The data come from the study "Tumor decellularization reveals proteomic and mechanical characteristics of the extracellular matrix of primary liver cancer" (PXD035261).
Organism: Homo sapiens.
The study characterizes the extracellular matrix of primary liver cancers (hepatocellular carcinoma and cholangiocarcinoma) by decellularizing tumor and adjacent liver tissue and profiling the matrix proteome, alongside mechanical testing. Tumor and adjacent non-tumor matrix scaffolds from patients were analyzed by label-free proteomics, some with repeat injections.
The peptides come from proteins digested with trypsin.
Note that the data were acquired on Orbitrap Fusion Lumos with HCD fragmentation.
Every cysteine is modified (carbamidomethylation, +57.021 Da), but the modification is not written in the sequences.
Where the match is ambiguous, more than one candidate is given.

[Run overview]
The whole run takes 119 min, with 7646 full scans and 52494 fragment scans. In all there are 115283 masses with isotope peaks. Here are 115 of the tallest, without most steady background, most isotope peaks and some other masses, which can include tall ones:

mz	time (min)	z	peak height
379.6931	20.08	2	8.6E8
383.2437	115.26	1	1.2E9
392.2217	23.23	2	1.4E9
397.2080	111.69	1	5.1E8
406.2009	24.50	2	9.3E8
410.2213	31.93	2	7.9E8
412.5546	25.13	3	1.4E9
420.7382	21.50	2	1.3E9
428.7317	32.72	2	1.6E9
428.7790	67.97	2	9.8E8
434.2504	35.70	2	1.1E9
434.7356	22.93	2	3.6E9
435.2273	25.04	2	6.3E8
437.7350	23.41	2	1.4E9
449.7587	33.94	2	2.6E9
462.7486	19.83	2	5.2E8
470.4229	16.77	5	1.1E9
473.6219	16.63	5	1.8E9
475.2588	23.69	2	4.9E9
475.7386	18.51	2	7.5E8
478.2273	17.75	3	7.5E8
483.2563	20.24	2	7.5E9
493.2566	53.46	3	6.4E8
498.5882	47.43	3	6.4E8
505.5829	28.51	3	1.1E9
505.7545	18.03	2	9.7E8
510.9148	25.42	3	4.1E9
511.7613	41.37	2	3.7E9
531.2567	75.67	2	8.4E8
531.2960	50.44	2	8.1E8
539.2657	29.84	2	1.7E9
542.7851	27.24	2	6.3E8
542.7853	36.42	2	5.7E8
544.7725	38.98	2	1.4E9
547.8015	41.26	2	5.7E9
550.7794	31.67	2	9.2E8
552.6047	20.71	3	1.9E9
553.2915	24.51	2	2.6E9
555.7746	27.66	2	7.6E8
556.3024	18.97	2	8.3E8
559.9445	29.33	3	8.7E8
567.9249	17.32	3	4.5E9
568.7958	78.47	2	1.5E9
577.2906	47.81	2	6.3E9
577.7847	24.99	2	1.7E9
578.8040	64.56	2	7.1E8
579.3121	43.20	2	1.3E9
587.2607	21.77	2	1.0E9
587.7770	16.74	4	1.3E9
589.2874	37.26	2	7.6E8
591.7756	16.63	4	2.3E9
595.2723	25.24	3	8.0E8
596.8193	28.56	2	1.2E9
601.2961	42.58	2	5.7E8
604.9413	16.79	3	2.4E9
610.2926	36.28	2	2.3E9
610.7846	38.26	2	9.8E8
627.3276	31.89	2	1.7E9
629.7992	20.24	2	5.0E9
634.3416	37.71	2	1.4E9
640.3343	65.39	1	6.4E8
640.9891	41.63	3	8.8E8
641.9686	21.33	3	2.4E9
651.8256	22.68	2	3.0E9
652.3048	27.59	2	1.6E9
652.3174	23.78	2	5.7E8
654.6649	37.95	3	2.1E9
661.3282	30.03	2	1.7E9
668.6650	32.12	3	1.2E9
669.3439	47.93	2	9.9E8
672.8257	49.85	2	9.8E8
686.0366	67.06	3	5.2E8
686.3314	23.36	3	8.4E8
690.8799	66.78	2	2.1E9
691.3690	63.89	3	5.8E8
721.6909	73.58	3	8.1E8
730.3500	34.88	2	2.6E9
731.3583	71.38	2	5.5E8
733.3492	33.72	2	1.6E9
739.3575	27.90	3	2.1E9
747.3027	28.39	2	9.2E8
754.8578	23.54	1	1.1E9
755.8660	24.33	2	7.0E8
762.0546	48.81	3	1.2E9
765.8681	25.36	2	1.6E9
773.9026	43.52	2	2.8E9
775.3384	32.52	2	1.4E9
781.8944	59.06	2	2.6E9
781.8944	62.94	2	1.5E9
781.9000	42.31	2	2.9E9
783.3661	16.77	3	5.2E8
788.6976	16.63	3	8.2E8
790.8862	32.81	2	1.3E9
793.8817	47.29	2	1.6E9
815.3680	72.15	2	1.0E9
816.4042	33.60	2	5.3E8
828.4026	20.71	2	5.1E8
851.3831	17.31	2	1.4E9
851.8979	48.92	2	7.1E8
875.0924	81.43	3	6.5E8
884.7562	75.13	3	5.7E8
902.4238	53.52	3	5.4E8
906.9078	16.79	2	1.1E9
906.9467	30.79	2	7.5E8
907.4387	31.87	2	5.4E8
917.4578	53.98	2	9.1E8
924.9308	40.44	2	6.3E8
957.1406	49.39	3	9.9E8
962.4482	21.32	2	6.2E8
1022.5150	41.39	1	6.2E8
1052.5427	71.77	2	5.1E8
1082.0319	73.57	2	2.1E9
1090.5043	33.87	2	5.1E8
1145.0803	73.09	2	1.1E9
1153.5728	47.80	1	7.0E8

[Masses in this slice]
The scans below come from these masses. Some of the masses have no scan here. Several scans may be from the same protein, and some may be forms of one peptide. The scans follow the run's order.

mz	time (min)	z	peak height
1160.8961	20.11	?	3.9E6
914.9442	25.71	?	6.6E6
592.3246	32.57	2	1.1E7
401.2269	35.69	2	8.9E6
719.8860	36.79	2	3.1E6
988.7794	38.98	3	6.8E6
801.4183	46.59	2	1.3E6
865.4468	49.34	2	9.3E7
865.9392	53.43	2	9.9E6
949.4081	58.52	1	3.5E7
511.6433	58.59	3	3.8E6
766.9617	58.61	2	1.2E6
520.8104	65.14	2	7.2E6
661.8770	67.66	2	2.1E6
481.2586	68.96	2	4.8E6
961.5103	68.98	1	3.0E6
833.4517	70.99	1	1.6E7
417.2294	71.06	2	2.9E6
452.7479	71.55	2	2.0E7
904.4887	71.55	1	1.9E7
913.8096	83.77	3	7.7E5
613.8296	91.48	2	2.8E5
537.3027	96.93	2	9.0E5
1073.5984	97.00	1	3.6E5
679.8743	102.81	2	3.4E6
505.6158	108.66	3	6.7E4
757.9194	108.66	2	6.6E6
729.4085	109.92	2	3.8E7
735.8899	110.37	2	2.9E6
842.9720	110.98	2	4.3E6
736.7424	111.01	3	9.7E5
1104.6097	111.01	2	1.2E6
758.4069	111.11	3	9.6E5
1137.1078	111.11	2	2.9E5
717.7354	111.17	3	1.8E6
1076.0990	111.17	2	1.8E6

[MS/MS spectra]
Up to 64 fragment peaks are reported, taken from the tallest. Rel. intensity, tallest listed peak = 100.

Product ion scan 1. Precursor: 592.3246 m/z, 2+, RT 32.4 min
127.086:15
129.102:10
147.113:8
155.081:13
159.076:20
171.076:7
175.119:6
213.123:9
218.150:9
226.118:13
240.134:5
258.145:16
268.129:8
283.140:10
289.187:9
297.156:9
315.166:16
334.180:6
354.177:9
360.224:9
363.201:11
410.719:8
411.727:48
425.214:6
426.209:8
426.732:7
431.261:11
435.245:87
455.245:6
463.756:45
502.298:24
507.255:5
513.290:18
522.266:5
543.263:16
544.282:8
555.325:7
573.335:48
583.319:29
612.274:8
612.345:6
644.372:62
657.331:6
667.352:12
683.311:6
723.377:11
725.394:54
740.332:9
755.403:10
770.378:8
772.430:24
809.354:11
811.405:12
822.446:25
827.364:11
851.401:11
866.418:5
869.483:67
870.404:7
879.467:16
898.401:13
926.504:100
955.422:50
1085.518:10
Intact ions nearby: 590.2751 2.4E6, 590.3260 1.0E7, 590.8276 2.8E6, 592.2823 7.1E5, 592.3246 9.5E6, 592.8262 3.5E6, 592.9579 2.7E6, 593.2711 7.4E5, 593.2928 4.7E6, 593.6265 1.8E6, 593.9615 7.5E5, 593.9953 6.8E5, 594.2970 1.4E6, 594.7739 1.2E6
Rank 1: TGVGPQAAAAAAAK 0.99
Interpreted peaks: internal-GP-28 = 127.086; y1-18 = 129.102; y1 = 147.113; internal-GP = 155.081; b2 = 159.076; y2 = 218.150; internal-PQ = 226.118; b3-18 = 240.134; b3 = 258.145; internal-GPQ = 283.140; y3 = 289.187; b4-18 = 297.156; b4 = 315.166; internal-GPQA = 354.177; y4 = 360.224; y10-17^2 = 426.732; y5 = 431.261; y10^2 = 435.245; y11-17^2 = 455.245; y11^2 = 463.756; y6 = 502.298; y12^2 = 513.290; b6-18 = 522.266; y7 = 573.335; precursor-18^2 = 583.319; y8 = 644.372; y9-17 = 755.403; y9 = 772.430; y10 = 869.483; y11 = 926.504

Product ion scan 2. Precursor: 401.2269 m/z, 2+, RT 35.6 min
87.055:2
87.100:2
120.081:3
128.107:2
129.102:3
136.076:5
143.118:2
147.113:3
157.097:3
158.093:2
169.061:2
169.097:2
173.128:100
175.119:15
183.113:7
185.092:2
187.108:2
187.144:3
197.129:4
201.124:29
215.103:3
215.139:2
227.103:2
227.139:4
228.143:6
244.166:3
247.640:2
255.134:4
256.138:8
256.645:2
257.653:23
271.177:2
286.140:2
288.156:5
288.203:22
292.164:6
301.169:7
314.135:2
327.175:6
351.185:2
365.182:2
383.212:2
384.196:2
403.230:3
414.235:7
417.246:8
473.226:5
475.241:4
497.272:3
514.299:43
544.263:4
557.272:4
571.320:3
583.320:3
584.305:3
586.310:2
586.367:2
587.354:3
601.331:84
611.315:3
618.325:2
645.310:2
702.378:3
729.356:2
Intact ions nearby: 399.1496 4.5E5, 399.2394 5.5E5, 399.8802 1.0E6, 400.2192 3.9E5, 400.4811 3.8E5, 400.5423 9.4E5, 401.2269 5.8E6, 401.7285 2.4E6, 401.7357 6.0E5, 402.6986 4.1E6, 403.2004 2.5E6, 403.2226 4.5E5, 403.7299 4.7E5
Rank 1: SLSPELR 0.75; else anything else 0.25
Interpreted peaks: internal-SP-28 = 157.097; y1-17 = 158.093; a2 = 173.128; y1 = 175.119; b2-18 = 183.113; internal-SP = 185.092; b2 = 201.124; internal-PE = 227.103; y4^2 = 257.653; y2-17 = 271.177; b3 = 288.156; y2 = 288.203; y5-18^2 = 292.164; y5^2 = 301.169; internal-SPE = 314.135; y3 = 417.246; y4-17 = 497.272; y4 = 514.299; y5-18 = 583.320; y5-17 = 584.305; y5 = 601.331

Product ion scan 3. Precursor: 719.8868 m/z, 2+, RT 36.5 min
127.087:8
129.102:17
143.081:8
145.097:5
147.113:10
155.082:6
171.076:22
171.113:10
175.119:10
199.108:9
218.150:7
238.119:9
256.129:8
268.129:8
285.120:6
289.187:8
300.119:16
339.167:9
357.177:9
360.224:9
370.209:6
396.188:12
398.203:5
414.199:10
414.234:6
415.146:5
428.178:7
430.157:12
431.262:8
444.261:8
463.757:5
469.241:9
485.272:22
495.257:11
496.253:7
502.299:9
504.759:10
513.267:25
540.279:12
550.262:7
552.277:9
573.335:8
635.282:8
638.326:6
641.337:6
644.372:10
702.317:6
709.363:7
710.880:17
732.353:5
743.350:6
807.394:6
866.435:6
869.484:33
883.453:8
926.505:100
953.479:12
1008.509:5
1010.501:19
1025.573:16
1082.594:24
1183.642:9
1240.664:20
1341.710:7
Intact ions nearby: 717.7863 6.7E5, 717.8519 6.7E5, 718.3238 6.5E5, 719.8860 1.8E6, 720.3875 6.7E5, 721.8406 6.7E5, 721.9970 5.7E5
Relative to scan 1, this peptide measures about 255.12 Da heavier. Recurring here: scan 1's y4, y5, y6, y7, y8, y10, y11 and y11^2. Shifted by that mass: scan 1's b2 to 414.199 (b5 here), b3 to 513.267 (b6 here).
Rank 1: PTGTGVGPQAAAAAAAK 0.99
Interpreted peaks: internal-GP-28 = 127.087; y1-18 = 129.102; internal-AA = 143.081; y1 = 147.113; internal-GP = 155.082; a2 = 171.113; b2 = 199.108; y2 = 218.150; b3-18 = 238.119; b3 = 256.129; y3 = 289.187; b4-18 = 339.167; b4 = 357.177; y4 = 360.224; b5-18 = 396.188; b5 = 414.199; y5-17 = 414.234; y5 = 431.262; y11^2 = 463.757; y6-17 = 485.272; b6-18 = 495.257; y6 = 502.299; b6 = 513.267; b7-18 = 552.277; y7 = 573.335; y8 = 644.372; precursor-18^2 = 710.880; b10 = 866.435; y10 = 869.484; y11 = 926.505; b12 = 1008.509; y12 = 1025.573; y13 = 1082.594; y14 = 1183.642; y15 = 1240.664; y16 = 1341.710

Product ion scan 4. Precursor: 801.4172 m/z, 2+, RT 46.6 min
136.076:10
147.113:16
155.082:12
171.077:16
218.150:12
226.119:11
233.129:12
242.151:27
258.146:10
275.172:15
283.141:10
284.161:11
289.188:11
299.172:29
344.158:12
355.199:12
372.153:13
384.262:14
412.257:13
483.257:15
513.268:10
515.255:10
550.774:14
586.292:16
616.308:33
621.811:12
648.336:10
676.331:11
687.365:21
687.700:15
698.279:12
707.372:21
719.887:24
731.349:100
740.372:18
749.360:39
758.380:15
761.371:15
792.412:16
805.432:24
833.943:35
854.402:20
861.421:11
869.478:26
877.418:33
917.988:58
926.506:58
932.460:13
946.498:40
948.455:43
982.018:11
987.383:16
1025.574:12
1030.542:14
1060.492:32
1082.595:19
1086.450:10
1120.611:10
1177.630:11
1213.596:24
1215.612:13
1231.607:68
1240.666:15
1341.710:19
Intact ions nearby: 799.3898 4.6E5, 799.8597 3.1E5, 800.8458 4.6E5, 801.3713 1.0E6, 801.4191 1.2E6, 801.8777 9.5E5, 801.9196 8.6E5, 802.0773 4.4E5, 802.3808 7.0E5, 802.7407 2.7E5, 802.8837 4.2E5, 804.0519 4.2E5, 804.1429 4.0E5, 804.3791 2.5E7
Compared with scan 3, the neutral mass is about 163.06 Da heavier. Recurring here: that scan's y2, y3, y10, y11, y12, y13, y15 and y16. Shifted by that mass: scan 3's b6 to 676.331 (b7 here).
Rank 1: YPTGTGVGPQAAAAAAAK 0.99
Interpreted peaks: Imm-Y = 136.076; y1 = 147.113; y2 = 218.150; a2 = 233.129; internal-TGV = 258.146; internal-GPQ = 283.141; y3 = 289.188; b3-18 = 344.158; internal-PTGTGV = 513.268; a7 = 648.336; b7 = 676.331; y17^2 = 719.887; precursor-18^2 = 792.412; y10 = 869.478; y11 = 926.506; y12 = 1025.574; y13 = 1082.595; y15 = 1240.666; y16 = 1341.710

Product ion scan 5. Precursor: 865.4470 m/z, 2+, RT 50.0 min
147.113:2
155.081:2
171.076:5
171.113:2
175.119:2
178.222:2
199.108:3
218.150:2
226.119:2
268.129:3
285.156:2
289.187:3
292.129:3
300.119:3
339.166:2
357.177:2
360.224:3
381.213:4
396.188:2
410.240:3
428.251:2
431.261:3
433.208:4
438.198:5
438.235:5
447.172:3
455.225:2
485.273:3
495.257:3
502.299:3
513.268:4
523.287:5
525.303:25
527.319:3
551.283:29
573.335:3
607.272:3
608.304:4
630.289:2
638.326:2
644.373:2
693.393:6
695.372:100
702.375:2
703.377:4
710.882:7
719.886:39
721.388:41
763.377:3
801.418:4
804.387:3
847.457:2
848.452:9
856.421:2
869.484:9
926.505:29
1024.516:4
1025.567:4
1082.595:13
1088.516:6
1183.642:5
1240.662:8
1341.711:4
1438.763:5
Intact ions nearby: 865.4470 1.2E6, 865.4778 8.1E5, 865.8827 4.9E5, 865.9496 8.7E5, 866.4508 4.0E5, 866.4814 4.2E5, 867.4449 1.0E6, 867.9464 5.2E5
Against scan 4, this peptide measures about 128.06 Da heavier. Shared peaks include that scan's y3, y10, y11, y12, y13, y15, y16 and y17^2. Shifted by that mass: scan 4's b7 to 804.387 (b9 here).
Rank 1: AGYPTGTGVGPQAAAAAAAK 0.99
Interpreted peaks: y1 = 147.113; y2 = 218.150; internal-AAAA = 285.156; y3 = 289.187; b3 = 292.129; internal-PTGT = 357.177; y4 = 360.224; y5 = 431.261; y6-17 = 485.273; y6 = 502.299; internal-PTGTGV = 513.268; y7 = 573.335; b7-18 = 630.289; y8 = 644.373; y17-18^2 = 710.882; y17^2 = 719.886; y18^2 = 801.418; b9 = 804.387; y10 = 869.484; y11 = 926.505; y12 = 1025.567; y13 = 1082.595; y14 = 1183.642; y15 = 1240.662; y16 = 1341.711; y17 = 1438.763

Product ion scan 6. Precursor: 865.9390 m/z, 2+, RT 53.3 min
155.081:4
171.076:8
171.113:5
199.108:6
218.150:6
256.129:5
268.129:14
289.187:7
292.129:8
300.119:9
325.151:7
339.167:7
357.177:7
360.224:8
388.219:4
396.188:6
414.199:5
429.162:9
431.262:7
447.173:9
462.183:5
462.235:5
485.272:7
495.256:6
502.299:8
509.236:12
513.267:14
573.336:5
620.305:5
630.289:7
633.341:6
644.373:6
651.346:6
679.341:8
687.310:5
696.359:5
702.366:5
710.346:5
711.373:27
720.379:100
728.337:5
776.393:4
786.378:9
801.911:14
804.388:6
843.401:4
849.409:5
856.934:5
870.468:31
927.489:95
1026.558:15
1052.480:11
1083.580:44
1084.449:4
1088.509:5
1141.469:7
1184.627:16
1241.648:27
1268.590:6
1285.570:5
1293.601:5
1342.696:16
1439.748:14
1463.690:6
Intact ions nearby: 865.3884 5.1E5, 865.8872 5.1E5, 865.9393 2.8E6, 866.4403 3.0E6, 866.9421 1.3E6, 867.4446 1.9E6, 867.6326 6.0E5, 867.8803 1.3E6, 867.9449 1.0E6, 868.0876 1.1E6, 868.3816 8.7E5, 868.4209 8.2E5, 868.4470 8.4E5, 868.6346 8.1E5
Against scan 5, this peptide measures about 0.98 Da heavier. The peaks in common include scan 5's b9, y2, y3, y4, y5, y6, y7 and y8. Shifted by that mass: that scan's y10 to 870.468, y11 to 927.489, y12 to 1026.558, y13 to 1083.580, y14 to 1184.627.
Rank 1: AGYPTGTGVGPQ(deam)AAAAAAAK 0.95
Interpreted peaks: internal-GP = 155.081; internal-PT-28 = 171.113; internal-PT = 199.108; y2 = 218.150; internal-PTG = 256.129; y3 = 289.187; b3 = 292.129; internal-PTGT = 357.177; y4 = 360.224; internal-PTGTG = 414.199; y5 = 431.262; y6-17 = 485.272; y6 = 502.299; internal-PTGTGV = 513.267; y7 = 573.336; b7-18 = 630.289; y8 = 644.373; b8-18 = 687.310; y17-18^2 = 711.373; y17^2 = 720.379; a9 = 776.393; b9-18 = 786.378; y18^2 = 801.911; b9 = 804.388; b10-18 = 843.401; precursor-18^2 = 856.934; y10 = 870.468; y11 = 927.489; y12 = 1026.558; y13 = 1083.580; y14 = 1184.627; y15 = 1241.648; y16 = 1342.696; y17 = 1439.748

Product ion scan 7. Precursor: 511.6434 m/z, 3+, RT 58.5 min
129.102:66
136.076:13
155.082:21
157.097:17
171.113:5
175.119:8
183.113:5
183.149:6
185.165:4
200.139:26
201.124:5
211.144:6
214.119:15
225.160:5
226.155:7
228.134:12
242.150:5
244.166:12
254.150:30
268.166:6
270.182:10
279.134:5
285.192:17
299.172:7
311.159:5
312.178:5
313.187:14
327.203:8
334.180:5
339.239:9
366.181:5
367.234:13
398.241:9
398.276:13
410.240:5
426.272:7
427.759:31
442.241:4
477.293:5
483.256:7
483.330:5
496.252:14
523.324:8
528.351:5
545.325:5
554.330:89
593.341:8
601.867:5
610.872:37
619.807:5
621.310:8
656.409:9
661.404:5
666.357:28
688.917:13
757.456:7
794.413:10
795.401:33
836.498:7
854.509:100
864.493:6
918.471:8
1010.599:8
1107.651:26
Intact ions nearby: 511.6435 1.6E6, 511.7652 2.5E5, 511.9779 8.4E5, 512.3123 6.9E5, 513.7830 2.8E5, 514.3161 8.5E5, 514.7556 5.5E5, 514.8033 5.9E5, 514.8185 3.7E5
Rank 1: GVGVLPGVPTGAGVKPK 0.99
Interpreted peaks: a2 = 129.102; internal-PG = 155.082; b2 = 157.097; internal-LP-28 = 183.149; internal-LP = 211.144; b3 = 214.119; y2-18 = 226.155; internal-AGV = 228.134; y2 = 244.166; internal-PGV = 254.150; internal-LPG = 268.166; internal-GVL = 270.182; a4 = 285.192; b4 = 313.187; internal-GVLP = 367.234; a5 = 398.276; b5 = 426.272; y9^2 = 427.759; y10^2 = 477.293; internal-PTGAGV = 483.256; b6 = 523.324; y5 = 528.351; y12-18^2 = 545.325; y12^2 = 554.330; y13-18^2 = 601.867; y13^2 = 610.872; y7 = 656.409; b8-18 = 661.404; y15^2 = 688.917; y8 = 757.456; y9-18 = 836.498; y9 = 854.509; y11 = 1010.599; y12 = 1107.651

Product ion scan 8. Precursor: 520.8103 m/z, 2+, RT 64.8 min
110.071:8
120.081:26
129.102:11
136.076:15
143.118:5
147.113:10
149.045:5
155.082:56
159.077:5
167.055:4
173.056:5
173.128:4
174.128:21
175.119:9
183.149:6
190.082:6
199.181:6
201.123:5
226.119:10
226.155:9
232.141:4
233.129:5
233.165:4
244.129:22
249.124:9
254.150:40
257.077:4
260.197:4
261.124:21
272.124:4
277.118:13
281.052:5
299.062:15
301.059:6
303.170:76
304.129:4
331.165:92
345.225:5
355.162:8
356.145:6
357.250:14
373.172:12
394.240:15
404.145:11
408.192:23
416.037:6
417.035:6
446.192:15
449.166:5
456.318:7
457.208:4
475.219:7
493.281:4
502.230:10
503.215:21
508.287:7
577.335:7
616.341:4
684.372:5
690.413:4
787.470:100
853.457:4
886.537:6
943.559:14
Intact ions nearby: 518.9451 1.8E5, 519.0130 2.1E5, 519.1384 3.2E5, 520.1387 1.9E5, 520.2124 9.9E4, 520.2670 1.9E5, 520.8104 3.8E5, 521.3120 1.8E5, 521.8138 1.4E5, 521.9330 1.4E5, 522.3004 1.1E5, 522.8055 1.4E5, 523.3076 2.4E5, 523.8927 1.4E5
Rank 1: PGVPLGYPIK 0.99
Interpreted peaks: y1-18 = 129.102; Imm-Y = 136.076; y1 = 147.113; b2 = 155.082; a3 = 226.155; b3 = 254.150; y2 = 260.197; y3 = 357.250; y7^2 = 394.240; y5 = 577.335; b7 = 684.372; y6 = 690.413; y7 = 787.470; y8 = 886.537; y9 = 943.559

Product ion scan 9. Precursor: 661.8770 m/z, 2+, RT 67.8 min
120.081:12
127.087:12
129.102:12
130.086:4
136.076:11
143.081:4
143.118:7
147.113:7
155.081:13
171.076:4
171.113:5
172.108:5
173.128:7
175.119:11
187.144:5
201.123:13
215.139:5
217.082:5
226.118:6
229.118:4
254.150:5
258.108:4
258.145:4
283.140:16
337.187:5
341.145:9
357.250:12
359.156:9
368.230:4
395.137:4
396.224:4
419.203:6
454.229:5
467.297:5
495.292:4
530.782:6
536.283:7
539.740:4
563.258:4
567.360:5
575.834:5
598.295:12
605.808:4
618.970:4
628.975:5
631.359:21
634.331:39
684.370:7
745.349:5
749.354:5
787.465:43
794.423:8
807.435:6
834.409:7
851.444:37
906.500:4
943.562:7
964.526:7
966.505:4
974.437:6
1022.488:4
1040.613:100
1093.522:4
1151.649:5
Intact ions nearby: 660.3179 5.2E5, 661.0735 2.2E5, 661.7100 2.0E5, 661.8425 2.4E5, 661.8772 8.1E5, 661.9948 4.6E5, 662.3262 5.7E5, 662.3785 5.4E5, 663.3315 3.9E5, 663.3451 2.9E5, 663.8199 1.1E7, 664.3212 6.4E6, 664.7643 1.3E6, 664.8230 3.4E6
Compared with scan 8, this peptide measures about 282.13 Da heavier. The peaks in common include that scan's y1, y3, y7 and y9. Moved by the same mass: scan 8's b3 to 536.283 (b6 here), b7 to 966.505 (b10 here).
Rank 1: GPQPGVPLGYPIK 0.99
Interpreted peaks: a2 = 127.087; y1-18 = 129.102; y1-17 = 130.086; Imm-Y = 136.076; y1 = 147.113; b2 = 155.081; internal-PGV = 254.150; b3 = 283.140; y3 = 357.250; b5-18 = 419.203; b6 = 536.283; y7 = 787.465; y9 = 943.562; b10 = 966.505; y10 = 1040.613; y11-17 = 1151.649

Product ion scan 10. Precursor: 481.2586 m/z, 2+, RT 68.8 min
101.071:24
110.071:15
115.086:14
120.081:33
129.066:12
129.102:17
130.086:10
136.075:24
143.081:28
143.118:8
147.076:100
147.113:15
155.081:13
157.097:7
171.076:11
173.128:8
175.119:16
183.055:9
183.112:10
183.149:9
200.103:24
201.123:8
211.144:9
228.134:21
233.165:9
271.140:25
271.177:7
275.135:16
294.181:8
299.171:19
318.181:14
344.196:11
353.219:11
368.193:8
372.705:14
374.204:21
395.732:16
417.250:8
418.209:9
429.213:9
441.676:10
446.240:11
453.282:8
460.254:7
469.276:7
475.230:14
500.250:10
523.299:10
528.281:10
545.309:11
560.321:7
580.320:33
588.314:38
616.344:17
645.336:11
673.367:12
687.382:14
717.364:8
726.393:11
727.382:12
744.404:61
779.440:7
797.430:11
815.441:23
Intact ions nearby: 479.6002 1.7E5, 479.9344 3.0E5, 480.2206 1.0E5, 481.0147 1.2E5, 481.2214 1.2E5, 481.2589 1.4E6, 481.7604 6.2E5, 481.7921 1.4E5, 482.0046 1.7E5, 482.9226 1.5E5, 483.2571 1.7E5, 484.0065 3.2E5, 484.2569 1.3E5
Rank 1: AAQFGLVGAAG 0.99
Interpreted peaks: Imm-Q = 101.071; a2 = 115.086; Imm-F = 120.081; y2-18 = 129.066; internal-VG-28 = 129.102; b2 = 143.081; y2 = 147.076; internal-VG = 157.097; y3-18 = 200.103; internal-VGA = 228.134; b3 = 271.140; y4 = 275.135; internal-VGAA = 299.171; internal-FGL = 318.181; y5 = 374.204; internal-FGLV = 417.250; b4 = 418.209; internal-QFGL = 446.240; b5 = 475.230; a6 = 560.321; b6 = 588.314; b7 = 687.382; b8-18 = 726.393; b8-17 = 727.382; b8 = 744.404; b9-18 = 797.430; b9 = 815.441

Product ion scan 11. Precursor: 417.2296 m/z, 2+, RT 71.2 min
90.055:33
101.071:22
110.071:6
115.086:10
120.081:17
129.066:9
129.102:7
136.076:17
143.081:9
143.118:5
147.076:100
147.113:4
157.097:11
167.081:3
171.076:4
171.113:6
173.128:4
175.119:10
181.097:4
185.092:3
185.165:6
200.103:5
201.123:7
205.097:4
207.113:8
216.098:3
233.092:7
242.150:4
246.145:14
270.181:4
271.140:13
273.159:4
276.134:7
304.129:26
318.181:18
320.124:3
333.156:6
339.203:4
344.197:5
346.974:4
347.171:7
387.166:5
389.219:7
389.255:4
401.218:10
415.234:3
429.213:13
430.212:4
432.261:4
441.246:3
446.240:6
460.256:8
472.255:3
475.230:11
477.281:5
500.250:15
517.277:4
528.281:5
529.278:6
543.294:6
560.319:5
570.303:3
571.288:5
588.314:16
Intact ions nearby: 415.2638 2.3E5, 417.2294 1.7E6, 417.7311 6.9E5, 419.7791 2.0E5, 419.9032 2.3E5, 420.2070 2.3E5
Compared with scan 10, the neutral mass is about 128.06 Da lighter. Shared peaks include that scan's b2, b3, b5 and b6. Shifted by that mass: scan 10's y4 to 147.076 (y2 here), y5 to 246.145 (y3 here).
Rank 1: AAQFGLVGA 0.99
Interpreted peaks: y1 = 90.055; Imm-Q = 101.071; a2 = 115.086; Imm-F = 120.081; y2-18 = 129.066; b2 = 143.081; y2 = 147.076; y3 = 246.145; internal-GLV = 270.181; b3 = 271.140; internal-FGL = 318.181; internal-QFG = 333.156; internal-AQF = 347.171; internal-QFGL = 446.240; b5 = 475.230; a6 = 560.319; b6-18 = 570.303; b6-17 = 571.288; b6 = 588.314

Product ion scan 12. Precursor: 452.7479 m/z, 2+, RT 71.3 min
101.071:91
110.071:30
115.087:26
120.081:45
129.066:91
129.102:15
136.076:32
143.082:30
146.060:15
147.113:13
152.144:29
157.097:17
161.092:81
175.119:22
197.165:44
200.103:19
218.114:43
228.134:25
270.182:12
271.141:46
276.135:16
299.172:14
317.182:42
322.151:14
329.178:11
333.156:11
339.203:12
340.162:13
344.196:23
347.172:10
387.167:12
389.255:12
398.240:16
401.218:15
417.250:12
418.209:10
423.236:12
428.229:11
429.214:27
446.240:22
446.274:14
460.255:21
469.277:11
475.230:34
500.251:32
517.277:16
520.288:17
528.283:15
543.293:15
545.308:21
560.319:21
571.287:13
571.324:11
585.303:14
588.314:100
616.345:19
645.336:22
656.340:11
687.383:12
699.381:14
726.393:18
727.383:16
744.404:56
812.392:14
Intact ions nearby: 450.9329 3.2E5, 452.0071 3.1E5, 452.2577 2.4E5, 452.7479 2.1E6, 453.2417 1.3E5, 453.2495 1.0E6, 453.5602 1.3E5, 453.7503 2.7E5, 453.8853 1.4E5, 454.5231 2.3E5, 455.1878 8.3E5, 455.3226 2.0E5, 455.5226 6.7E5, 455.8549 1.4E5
Compared with scan 10, the neutral mass is about 57.02 Da lighter. The peaks in common include scan 10's b2, b3, b4, b5, b6, b7 and b8. Shifted by that mass: that scan's y4 to 218.114 (y3 here), y5 to 317.182 (y4 here).
Rank 1: AAQFGLVGAA 0.99
Interpreted peaks: Imm-Q = 101.071; a2 = 115.087; Imm-F = 120.081; b2 = 143.082; y2 = 161.092; y3-18 = 200.103; y3 = 218.114; internal-VGA = 228.134; internal-GLV = 270.182; b3 = 271.141; y4-18 = 299.172; y4 = 317.182; internal-QFG = 333.156; internal-AQF = 347.172; internal-FGLV = 417.250; b4 = 418.209; internal-QFGL = 446.240; b5 = 475.230; a6 = 560.319; b6-17 = 571.287; b6 = 588.314; b7 = 687.383; b8-18 = 726.393; b8-17 = 727.383; b8 = 744.404

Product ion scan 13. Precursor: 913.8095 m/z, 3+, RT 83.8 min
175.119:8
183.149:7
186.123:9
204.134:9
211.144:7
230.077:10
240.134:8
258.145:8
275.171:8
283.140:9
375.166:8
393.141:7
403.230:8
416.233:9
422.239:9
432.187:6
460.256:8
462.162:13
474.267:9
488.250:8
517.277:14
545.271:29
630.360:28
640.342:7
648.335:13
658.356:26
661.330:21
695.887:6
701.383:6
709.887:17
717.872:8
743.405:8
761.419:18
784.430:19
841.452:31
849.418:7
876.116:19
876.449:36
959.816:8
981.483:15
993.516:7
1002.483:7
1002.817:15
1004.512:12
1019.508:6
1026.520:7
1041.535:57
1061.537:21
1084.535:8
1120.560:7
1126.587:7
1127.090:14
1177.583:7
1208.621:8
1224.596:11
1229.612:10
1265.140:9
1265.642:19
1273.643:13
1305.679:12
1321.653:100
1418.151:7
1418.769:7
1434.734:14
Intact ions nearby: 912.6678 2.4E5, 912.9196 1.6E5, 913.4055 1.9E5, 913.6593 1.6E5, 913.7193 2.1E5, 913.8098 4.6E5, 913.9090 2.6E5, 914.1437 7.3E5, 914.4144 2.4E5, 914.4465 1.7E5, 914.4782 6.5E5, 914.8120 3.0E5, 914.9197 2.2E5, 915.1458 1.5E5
Rank 1: LPGGYGLPYTTGKLPYGYGPGGVAGAAGK 0.99
Interpreted peaks: a2 = 183.149; y2-18 = 186.123; y2 = 204.134; b2 = 211.144; y3-17 = 258.145; y3 = 275.171; internal-PGGY = 375.166; y5 = 403.230; internal-PGGYG = 432.187; a5 = 460.256; y6 = 474.267; b5 = 488.250; a6 = 517.277; b6 = 545.271; y8 = 630.360; b7-18 = 640.342; internal-PYTTGK = 648.335; b7 = 658.356; y15^2 = 661.330; b14^2 = 709.887; y16^2 = 717.872; y10 = 784.430; y11 = 841.452; y28^3 = 876.116; y28^3 isotope = 876.449; y12 = 1004.512; y22^2 = 1041.535; y13 = 1061.537; b11 = 1120.560; y24^2 = 1126.587; y24^2 isotope = 1127.090; b12 = 1177.583; y14 = 1224.596; y27^2 = 1265.140; y27^2 isotope = 1265.642; b13 = 1305.679; y15 = 1321.653; b14 = 1418.769; y16 = 1434.734

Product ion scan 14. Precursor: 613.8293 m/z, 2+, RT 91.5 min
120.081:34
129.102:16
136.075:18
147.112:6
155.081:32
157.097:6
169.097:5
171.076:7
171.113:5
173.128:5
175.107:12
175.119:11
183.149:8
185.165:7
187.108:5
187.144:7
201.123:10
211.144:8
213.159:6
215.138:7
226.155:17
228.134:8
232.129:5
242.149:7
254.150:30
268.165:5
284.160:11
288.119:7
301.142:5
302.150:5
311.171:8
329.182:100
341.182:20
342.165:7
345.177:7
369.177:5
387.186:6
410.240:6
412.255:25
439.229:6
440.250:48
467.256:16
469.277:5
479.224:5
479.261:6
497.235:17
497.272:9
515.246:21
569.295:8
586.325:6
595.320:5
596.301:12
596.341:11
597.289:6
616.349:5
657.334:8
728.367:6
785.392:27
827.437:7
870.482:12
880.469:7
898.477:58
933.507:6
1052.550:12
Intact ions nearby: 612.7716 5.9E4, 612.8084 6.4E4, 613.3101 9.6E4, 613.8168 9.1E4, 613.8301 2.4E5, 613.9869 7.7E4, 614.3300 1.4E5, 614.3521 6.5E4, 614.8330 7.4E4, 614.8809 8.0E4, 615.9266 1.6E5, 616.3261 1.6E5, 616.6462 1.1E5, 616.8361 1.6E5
Rank 1: APGVGGAFAGIPGVG 0.99
Interpreted peaks: Imm-F = 120.081; y2-18 = 157.097; b2 = 169.097; y2 = 175.107; y3 = 232.129; internal-AGI = 242.149; internal-PGV = 254.150; internal-GIP = 268.165; y4-18 = 311.171; y4 = 329.182; b6 = 439.229; b8 = 657.334; b9 = 728.367; b10 = 785.392; a11 = 870.482; b11-18 = 880.469; b11 = 898.477; b13 = 1052.550

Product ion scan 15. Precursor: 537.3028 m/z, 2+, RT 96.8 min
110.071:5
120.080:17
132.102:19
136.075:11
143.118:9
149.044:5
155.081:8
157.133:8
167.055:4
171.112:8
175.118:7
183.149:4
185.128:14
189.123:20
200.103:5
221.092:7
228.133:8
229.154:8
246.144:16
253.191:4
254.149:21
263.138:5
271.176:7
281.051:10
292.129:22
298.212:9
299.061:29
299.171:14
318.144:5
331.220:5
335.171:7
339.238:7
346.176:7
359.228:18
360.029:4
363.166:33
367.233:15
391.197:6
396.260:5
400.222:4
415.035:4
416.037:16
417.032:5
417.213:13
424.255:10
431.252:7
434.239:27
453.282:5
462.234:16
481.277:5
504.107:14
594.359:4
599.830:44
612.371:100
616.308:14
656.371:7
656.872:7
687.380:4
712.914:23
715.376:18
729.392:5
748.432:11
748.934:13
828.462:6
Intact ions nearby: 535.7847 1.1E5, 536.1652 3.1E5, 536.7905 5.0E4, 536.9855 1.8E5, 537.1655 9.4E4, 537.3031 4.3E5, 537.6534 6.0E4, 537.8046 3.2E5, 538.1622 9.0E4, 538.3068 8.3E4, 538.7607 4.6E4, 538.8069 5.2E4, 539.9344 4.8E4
Rank 1: YGAAVPGVLGGL 0.99
Interpreted peaks: y1 = 132.102; Imm-Y = 136.075; y2-18 = 171.112; y2 = 189.123; internal-GAA = 200.103; b2 = 221.092; y3-18 = 228.133; y3 = 246.144; internal-VPG = 254.149; b3 = 292.129; internal-GAAV = 299.171; a4 = 335.171; y4 = 359.228; b4 = 363.166; internal-PGVL = 367.233; internal-PGVLG = 424.255; a5 = 434.239; b5 = 462.234; internal-PGVLGG = 481.277; y7 = 612.371; b7 = 616.308; a8 = 687.380; b8 = 715.376; b9 = 828.462

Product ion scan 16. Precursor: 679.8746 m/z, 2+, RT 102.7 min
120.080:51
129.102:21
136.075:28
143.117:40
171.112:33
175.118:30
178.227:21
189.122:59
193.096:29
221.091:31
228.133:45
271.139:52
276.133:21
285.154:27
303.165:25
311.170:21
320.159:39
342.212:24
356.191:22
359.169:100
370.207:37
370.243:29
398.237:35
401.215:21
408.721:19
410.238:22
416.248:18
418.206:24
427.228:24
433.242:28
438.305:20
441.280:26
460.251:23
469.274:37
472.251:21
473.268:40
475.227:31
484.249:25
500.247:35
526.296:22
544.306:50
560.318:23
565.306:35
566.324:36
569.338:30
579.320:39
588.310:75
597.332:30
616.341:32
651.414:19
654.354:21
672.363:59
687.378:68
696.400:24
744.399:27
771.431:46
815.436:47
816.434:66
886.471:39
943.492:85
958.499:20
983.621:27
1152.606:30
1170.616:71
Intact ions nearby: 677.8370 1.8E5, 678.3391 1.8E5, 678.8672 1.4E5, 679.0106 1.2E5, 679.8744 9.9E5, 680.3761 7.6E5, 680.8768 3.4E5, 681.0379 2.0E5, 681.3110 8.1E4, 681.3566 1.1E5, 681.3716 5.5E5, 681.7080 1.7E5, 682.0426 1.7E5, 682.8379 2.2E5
Compared with scan 10, this peptide measures about 397.23 Da heavier. The peaks in common include that scan's b3, b4, b5, b6, b7, b8 and b9. Shifted by that mass: that scan's y2 to 544.306 (y7 here), y4 to 672.363 (y9 here), y5 to 771.431 (y10 here).
Rank 1: AAQFGLVGAAGLGGLG 0.99
Interpreted peaks: Imm-F = 120.080; y2-18 = 171.112; y2 = 189.122; y3-18 = 228.133; b3 = 271.139; y4-18 = 285.154; y4 = 303.165; y5 = 416.248; b4 = 418.206; y6 = 473.268; b5 = 475.227; y7 = 544.306; a6 = 560.318; b6 = 588.310; y9 = 672.363; b7 = 687.378; b8 = 744.399; y10 = 771.431; b9 = 815.436; b10 = 886.471; b11 = 943.492; b14-18 = 1152.606; b14 = 1170.616

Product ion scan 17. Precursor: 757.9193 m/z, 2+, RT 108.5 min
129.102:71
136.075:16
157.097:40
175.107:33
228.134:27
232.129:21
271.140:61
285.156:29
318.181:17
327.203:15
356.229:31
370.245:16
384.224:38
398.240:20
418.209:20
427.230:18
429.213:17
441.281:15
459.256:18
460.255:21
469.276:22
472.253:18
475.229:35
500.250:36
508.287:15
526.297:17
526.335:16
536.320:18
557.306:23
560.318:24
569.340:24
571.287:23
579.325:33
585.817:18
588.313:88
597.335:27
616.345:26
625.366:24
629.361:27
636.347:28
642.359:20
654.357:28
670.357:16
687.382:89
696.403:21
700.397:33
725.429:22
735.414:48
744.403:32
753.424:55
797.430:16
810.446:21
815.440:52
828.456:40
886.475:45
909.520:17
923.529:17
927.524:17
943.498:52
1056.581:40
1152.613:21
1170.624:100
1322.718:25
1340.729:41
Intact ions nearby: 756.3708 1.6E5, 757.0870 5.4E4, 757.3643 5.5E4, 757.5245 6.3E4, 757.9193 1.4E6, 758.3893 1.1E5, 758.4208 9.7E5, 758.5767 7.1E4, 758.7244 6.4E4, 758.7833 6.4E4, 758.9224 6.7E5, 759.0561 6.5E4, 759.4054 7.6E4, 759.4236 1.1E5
Compared with scan 16, the neutral mass is about 156.09 Da heavier. The peaks in common include that scan's b5, b6, b7, b8, b9, b10, b11 and b14. Moved by the same mass: scan 16's y4 to 459.256 (y6 here), y6 to 629.361 (y8 here), y7 to 700.397 (y9 here), y9 to 828.456 (y11 here), y10 to 927.524 (y12 here).
Rank 1: AAQFGLVGAAGLGGLGVG 0.99
Interpreted peaks: y2-18 = 157.097; y2 = 175.107; internal-VGA = 228.134; y3 = 232.129; b3 = 271.140; internal-GLGG = 285.156; internal-FGL = 318.181; y4-18 = 327.203; b4 = 418.209; y6 = 459.256; b5 = 475.229; a6 = 560.318; b6-17 = 571.287; b6 = 588.313; y8 = 629.361; b7-17 = 670.357; b7 = 687.382; y9 = 700.397; b8 = 744.403; b9-18 = 797.430; b9 = 815.440; y11 = 828.456; b10 = 886.475; y12 = 927.524; b11 = 943.498; b12 = 1056.581; b14-18 = 1152.613; b14 = 1170.624; b16-18 = 1322.718; b16 = 1340.729

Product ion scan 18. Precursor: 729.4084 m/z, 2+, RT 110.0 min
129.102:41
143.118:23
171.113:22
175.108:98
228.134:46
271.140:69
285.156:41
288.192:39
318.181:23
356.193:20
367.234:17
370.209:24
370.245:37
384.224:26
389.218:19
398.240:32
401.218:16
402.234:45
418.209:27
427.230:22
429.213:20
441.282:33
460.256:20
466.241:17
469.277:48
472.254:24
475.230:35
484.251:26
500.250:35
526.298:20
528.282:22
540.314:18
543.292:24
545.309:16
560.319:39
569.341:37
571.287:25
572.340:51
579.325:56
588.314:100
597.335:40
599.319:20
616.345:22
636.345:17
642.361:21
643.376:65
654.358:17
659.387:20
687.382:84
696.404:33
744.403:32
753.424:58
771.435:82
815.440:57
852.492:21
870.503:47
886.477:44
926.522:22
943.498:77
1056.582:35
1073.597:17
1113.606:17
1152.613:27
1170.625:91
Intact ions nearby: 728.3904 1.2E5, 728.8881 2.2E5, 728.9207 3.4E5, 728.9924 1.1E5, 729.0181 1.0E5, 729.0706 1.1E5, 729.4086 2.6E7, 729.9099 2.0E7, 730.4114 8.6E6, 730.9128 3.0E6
Compared with scan 17, the neutral mass is about 57.02 Da lighter. Shared peaks include scan 17's b6, b7, b8, b9, b10, b11, b12 and b14. Shifted by that mass: that scan's y3 to 175.108 (y2 here), y6 to 402.234 (y5 here), y8 to 572.340 (y7 here), y9 to 643.376 (y8 here), y11 to 771.435 (y10 here).
Rank 1: AAQFGLVGAAGLGGLGV 0.99
Interpreted peaks: internal-GL-28 = 143.118; internal-GL = 171.113; y2 = 175.108; internal-VGA = 228.134; b3 = 271.140; internal-GLGG = 285.156; y3 = 288.192; internal-FGL = 318.181; y5 = 402.234; b4 = 418.209; b5 = 475.230; a6 = 560.319; b6-17 = 571.287; y7 = 572.340; b6 = 588.314; y8 = 643.376; a7 = 659.387; b7 = 687.382; b8 = 744.403; y10 = 771.435; b9 = 815.440; y11 = 870.503; b10 = 886.477; b11 = 943.498; b12 = 1056.582; b13 = 1113.606; b14-18 = 1152.613; b14 = 1170.625

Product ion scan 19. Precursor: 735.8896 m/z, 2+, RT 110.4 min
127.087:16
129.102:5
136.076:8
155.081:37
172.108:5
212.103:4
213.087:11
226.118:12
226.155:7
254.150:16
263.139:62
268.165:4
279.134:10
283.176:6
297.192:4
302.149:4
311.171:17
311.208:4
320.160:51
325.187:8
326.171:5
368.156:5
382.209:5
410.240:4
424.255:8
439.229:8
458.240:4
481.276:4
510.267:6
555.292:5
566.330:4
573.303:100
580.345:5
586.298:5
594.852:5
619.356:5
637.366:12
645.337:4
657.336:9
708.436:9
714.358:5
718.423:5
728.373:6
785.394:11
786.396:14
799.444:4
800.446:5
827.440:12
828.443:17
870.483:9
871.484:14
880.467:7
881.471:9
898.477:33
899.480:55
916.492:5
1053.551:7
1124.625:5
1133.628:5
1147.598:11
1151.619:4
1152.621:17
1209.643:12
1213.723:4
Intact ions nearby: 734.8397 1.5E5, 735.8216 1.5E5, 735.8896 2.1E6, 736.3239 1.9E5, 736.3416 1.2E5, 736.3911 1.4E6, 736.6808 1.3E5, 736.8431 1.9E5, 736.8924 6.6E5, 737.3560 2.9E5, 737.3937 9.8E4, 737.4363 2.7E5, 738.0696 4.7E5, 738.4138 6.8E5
Relative to scan 14, this peptide measures about 244.12 Da heavier. Shared peaks include that scan's b6, b8, b9, b10 and b11. Shifted by that mass: scan 14's y4 to 573.303 (y6 here).
Rank 1: APGVGGAFAGIPGVGPF 0.99
Interpreted peaks: internal-PG-28 = 127.087; internal-PG = 155.081; b3 = 226.118; internal-PGV = 254.150; y2 = 263.139; internal-GIP = 268.165; a4 = 297.192; y3-18 = 302.149; internal-PGVG = 311.171; y3 = 320.160; b4 = 325.187; b5 = 382.209; b6 = 439.229; b7 = 510.267; y6 = 573.303; b8 = 657.336; b9 = 728.373; b10 = 785.394; a11 = 870.483; b11-18 = 880.467; b11 = 898.477; b14 = 1151.619

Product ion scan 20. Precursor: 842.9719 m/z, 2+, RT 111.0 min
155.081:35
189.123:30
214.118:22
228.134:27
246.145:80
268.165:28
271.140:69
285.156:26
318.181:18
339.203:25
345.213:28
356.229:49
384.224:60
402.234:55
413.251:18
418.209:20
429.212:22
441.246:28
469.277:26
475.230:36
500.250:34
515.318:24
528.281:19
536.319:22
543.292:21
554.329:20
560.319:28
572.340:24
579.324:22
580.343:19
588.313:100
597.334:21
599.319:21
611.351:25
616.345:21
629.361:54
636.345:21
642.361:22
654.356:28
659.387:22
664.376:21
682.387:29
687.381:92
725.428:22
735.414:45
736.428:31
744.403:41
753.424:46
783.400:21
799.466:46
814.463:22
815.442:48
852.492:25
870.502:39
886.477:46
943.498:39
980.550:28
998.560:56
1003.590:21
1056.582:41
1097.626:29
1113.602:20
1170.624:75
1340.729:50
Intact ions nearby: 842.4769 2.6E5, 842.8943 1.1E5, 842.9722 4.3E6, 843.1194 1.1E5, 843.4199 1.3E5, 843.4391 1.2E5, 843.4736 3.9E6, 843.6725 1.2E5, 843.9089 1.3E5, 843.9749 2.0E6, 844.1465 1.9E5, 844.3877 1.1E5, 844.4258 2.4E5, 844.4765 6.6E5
Relative to scan 17, this peptide measures about 170.11 Da heavier. Shared peaks include that scan's b7, b8, b9, b10, b11, b12, b14 and b16. Shifted by that mass: that scan's y2 to 345.213 (y4 here), y3 to 402.234 (y5 here), y6 to 629.361 (y8 here), y8 to 799.466 (y10 here), y9 to 870.502 (y11 here).
Rank 1: AAQFGLVGAAGLGGLGVGGL 0.99
Interpreted peaks: y2 = 189.123; internal-GVG = 214.118; y3-18 = 228.134; y3 = 246.145; b3 = 271.140; internal-GLGG = 285.156; internal-FGL = 318.181; y4 = 345.213; y5 = 402.234; b4 = 418.209; b5 = 475.230; y6 = 515.318; a6 = 560.319; y7 = 572.340; b6 = 588.313; y8 = 629.361; a7 = 659.387; b7 = 687.381; b8 = 744.403; y10 = 799.466; b9 = 815.442; y11 = 870.502; b10 = 886.477; b11 = 943.498; y13 = 998.560; b12 = 1056.582; y14 = 1097.626; b13 = 1113.602; b14 = 1170.624; b16 = 1340.729

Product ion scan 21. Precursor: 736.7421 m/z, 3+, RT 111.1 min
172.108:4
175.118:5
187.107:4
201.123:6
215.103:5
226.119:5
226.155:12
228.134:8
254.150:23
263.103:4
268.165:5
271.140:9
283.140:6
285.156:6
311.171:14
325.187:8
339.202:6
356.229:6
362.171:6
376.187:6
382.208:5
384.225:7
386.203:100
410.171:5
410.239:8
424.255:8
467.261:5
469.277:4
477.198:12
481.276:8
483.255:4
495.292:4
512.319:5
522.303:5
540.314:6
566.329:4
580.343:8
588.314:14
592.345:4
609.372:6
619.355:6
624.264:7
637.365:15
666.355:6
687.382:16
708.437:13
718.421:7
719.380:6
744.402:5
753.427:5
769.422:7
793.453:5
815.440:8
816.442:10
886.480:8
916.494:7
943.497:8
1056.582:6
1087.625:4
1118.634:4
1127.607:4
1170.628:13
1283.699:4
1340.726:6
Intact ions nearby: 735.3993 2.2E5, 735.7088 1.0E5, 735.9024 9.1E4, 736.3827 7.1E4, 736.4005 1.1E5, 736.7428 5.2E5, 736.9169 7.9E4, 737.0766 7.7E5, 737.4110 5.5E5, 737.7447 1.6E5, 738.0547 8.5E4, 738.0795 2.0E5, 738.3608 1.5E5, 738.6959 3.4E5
Compared with scan 20, this peptide measures about 523.28 Da heavier. The two peak together, so the shorter may have broken off the longer in the ion source. Recurring here: that scan's b7, b8, b9, b10, b11, b12, b14 and b16. Moved by the same mass: scan 20's y3 to 769.422 (y10 here).
Rank 1: AAQFGLVGAAGLGGLGVGGLGVPGVGG 0.99
Interpreted peaks: internal-VGA = 228.134; internal-GVP = 254.150; b3 = 271.140; internal-GLGG = 285.156; internal-GVPG = 311.171; y5 = 386.203; b6 = 588.314; b7 = 687.382; b8 = 744.402; y10 = 769.422; b9 = 815.440; b10 = 886.480; b11 = 943.497; b12 = 1056.582; b14 = 1170.628; b15 = 1283.699; b16 = 1340.726

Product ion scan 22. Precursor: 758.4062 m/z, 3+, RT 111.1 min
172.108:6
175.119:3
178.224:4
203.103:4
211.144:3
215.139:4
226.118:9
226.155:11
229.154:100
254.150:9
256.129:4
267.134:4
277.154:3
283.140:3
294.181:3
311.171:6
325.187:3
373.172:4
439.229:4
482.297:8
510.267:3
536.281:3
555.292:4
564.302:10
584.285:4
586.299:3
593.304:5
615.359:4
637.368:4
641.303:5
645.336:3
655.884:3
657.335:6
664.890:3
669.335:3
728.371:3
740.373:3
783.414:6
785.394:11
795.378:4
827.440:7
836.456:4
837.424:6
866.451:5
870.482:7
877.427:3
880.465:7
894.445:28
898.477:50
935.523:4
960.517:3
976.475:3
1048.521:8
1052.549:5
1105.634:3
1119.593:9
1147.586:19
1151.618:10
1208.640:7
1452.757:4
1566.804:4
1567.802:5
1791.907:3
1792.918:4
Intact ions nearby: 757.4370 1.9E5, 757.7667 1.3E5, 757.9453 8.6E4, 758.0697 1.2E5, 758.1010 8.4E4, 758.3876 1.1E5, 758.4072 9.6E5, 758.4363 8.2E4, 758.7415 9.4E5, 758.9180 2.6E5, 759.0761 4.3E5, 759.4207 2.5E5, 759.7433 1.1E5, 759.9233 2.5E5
Relative to scan 19, this peptide measures about 802.43 Da heavier. The peaks in common include scan 19's b4, b6, b7, b8, b9, b10, b11 and b14.
Rank 1: APGVGGAFAGIPGVGPFGGPQPGVPL 0.99
Interpreted peaks: y2-18 = 211.144; b3 = 226.118; y2 = 229.154; internal-PGV = 254.150; internal-GPQ = 283.140; internal-PGVG = 311.171; b4 = 325.187; b6 = 439.229; y5 = 482.297; b7 = 510.267; internal-PGVGPF = 555.292; internal-PFGGPQ = 584.285; b8 = 657.335; b9 = 728.371; b10 = 785.394; a11 = 870.482; b11-18 = 880.465; b11 = 898.477; b13 = 1052.549; b14 = 1151.618; b15 = 1208.640; b17 = 1452.757; b19 = 1566.804; b19 isotope = 1567.802; b21 = 1791.907; b21 isotope = 1792.918

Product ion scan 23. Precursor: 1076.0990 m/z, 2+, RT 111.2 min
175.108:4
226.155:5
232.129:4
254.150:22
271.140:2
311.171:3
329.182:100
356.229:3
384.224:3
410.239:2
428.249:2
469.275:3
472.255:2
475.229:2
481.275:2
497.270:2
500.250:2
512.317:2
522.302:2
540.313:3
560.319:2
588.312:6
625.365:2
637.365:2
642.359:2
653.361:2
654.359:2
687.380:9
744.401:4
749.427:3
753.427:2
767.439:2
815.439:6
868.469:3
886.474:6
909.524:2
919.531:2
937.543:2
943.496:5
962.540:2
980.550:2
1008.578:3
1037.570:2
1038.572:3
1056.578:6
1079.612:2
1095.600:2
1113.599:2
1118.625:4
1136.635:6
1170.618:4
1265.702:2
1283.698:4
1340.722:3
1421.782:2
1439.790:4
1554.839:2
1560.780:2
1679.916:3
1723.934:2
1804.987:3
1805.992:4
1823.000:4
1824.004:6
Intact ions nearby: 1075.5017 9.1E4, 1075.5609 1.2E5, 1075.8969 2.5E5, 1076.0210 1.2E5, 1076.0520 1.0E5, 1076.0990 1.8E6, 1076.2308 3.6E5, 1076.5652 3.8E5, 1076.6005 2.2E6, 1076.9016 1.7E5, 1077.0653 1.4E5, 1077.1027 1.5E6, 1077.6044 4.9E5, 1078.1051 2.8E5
Against scan 21, the neutral mass is about 57.02 Da lighter. Recurring here: that scan's b8, b9, b10, b11, b12, b14, b15 and b16. Shifted by that mass: that scan's y5 to 329.182 (y4 here).
Rank 1: AAQFGLVGAAGLGGLGVGGLGVPGVG 0.99
Interpreted peaks: y2 = 175.108; y3 = 232.129; internal-GVP = 254.150; b3 = 271.140; y4-18 = 311.171; y4 = 329.182; y5 = 428.249; b5 = 475.229; a6 = 560.319; b6 = 588.312; b7 = 687.380; b8 = 744.401; b9 = 815.439; b10-18 = 868.469; b10 = 886.474; b11 = 943.496; b12-18 = 1038.572; b12 = 1056.578; y14 = 1095.600; b13 = 1113.599; b14 = 1170.618; y16 = 1265.702; b15 = 1283.698; b16 = 1340.722; b17-18 = 1421.782; b17 = 1439.790; b21 = 1723.934; b22-18 = 1804.987; b22-17 = 1805.992; b22 = 1823.000; b22 isotope = 1824.004

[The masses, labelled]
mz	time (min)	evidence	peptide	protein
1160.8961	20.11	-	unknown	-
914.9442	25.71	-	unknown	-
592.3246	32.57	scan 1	TGVGPQAAAAAAAK	ELN
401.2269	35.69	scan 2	SLSPELR (uncertain)	ELN (or a close relative), if the peptide is right
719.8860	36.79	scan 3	PTGTGVGPQAAAAAAAK	ELN
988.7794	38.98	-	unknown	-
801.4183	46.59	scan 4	YPTGTGVGPQAAAAAAAK	ELN
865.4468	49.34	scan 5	AGYPTGTGVGPQAAAAAAAK	ELN
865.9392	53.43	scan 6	AGYPTGTGVGPQ(deam)AAAAAAAK	ELN
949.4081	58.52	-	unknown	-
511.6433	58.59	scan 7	GVGVLPGVPTGAGVKPK	ELN
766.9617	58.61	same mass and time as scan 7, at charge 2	GVGVLPGVPTGAGVKPK	ELN
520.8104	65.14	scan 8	PGVPLGYPIK	ELN
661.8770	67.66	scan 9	GPQPGVPLGYPIK	ELN
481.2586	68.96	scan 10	AAQFGLVGAAG	ELN
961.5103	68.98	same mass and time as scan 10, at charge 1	AAQFGLVGAAG	ELN
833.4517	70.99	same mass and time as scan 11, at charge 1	AAQFGLVGA	ELN
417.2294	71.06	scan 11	AAQFGLVGA	ELN
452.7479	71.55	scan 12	AAQFGLVGAA	ELN
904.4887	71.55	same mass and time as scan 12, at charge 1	AAQFGLVGAA	ELN
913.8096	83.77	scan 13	LPGGYGLPYTTGKLPYGYGPGGVAGAAGK	ELN
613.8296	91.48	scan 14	APGVGGAFAGIPGVG	ELN
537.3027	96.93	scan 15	YGAAVPGVLGGL	ELN
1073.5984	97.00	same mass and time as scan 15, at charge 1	YGAAVPGVLGGL	ELN
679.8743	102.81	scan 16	AAQFGLVGAAGLGGLG	ELN
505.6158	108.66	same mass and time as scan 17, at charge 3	AAQFGLVGAAGLGGLGVG	ELN
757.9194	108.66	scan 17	AAQFGLVGAAGLGGLGVG	ELN
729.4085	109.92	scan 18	AAQFGLVGAAGLGGLGV	ELN
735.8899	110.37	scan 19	APGVGGAFAGIPGVGPF	ELN
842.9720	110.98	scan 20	AAQFGLVGAAGLGGLGVGGL	ELN
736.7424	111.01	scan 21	AAQFGLVGAAGLGGLGVGGLGVPGVGG	ELN
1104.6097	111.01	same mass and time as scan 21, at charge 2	AAQFGLVGAAGLGGLGVGGLGVPGVGG	ELN
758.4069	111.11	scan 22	APGVGGAFAGIPGVGPFGGPQPGVPL	ELN
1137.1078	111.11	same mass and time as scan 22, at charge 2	APGVGGAFAGIPGVGPFGGPQPGVPL	ELN
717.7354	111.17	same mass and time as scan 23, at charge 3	AAQFGLVGAAGLGGLGVGGLGVPGVG	ELN
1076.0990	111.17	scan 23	AAQFGLVGAAGLGGLGVGGLGVPGVG	ELN

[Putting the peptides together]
- Scans 1, 3, 4, 5, 6, 7, 8, 9, 10, 11, 12, 13, 14, 15, 16, 17, 18, 19, 20, 21, 22 and 23: 21 peptides of Elastin (ELN, P15502). These scans cover residues 162-209, 213-261, 657-668 and 698-724 of its 786 residues. Scan 2 may belong here too.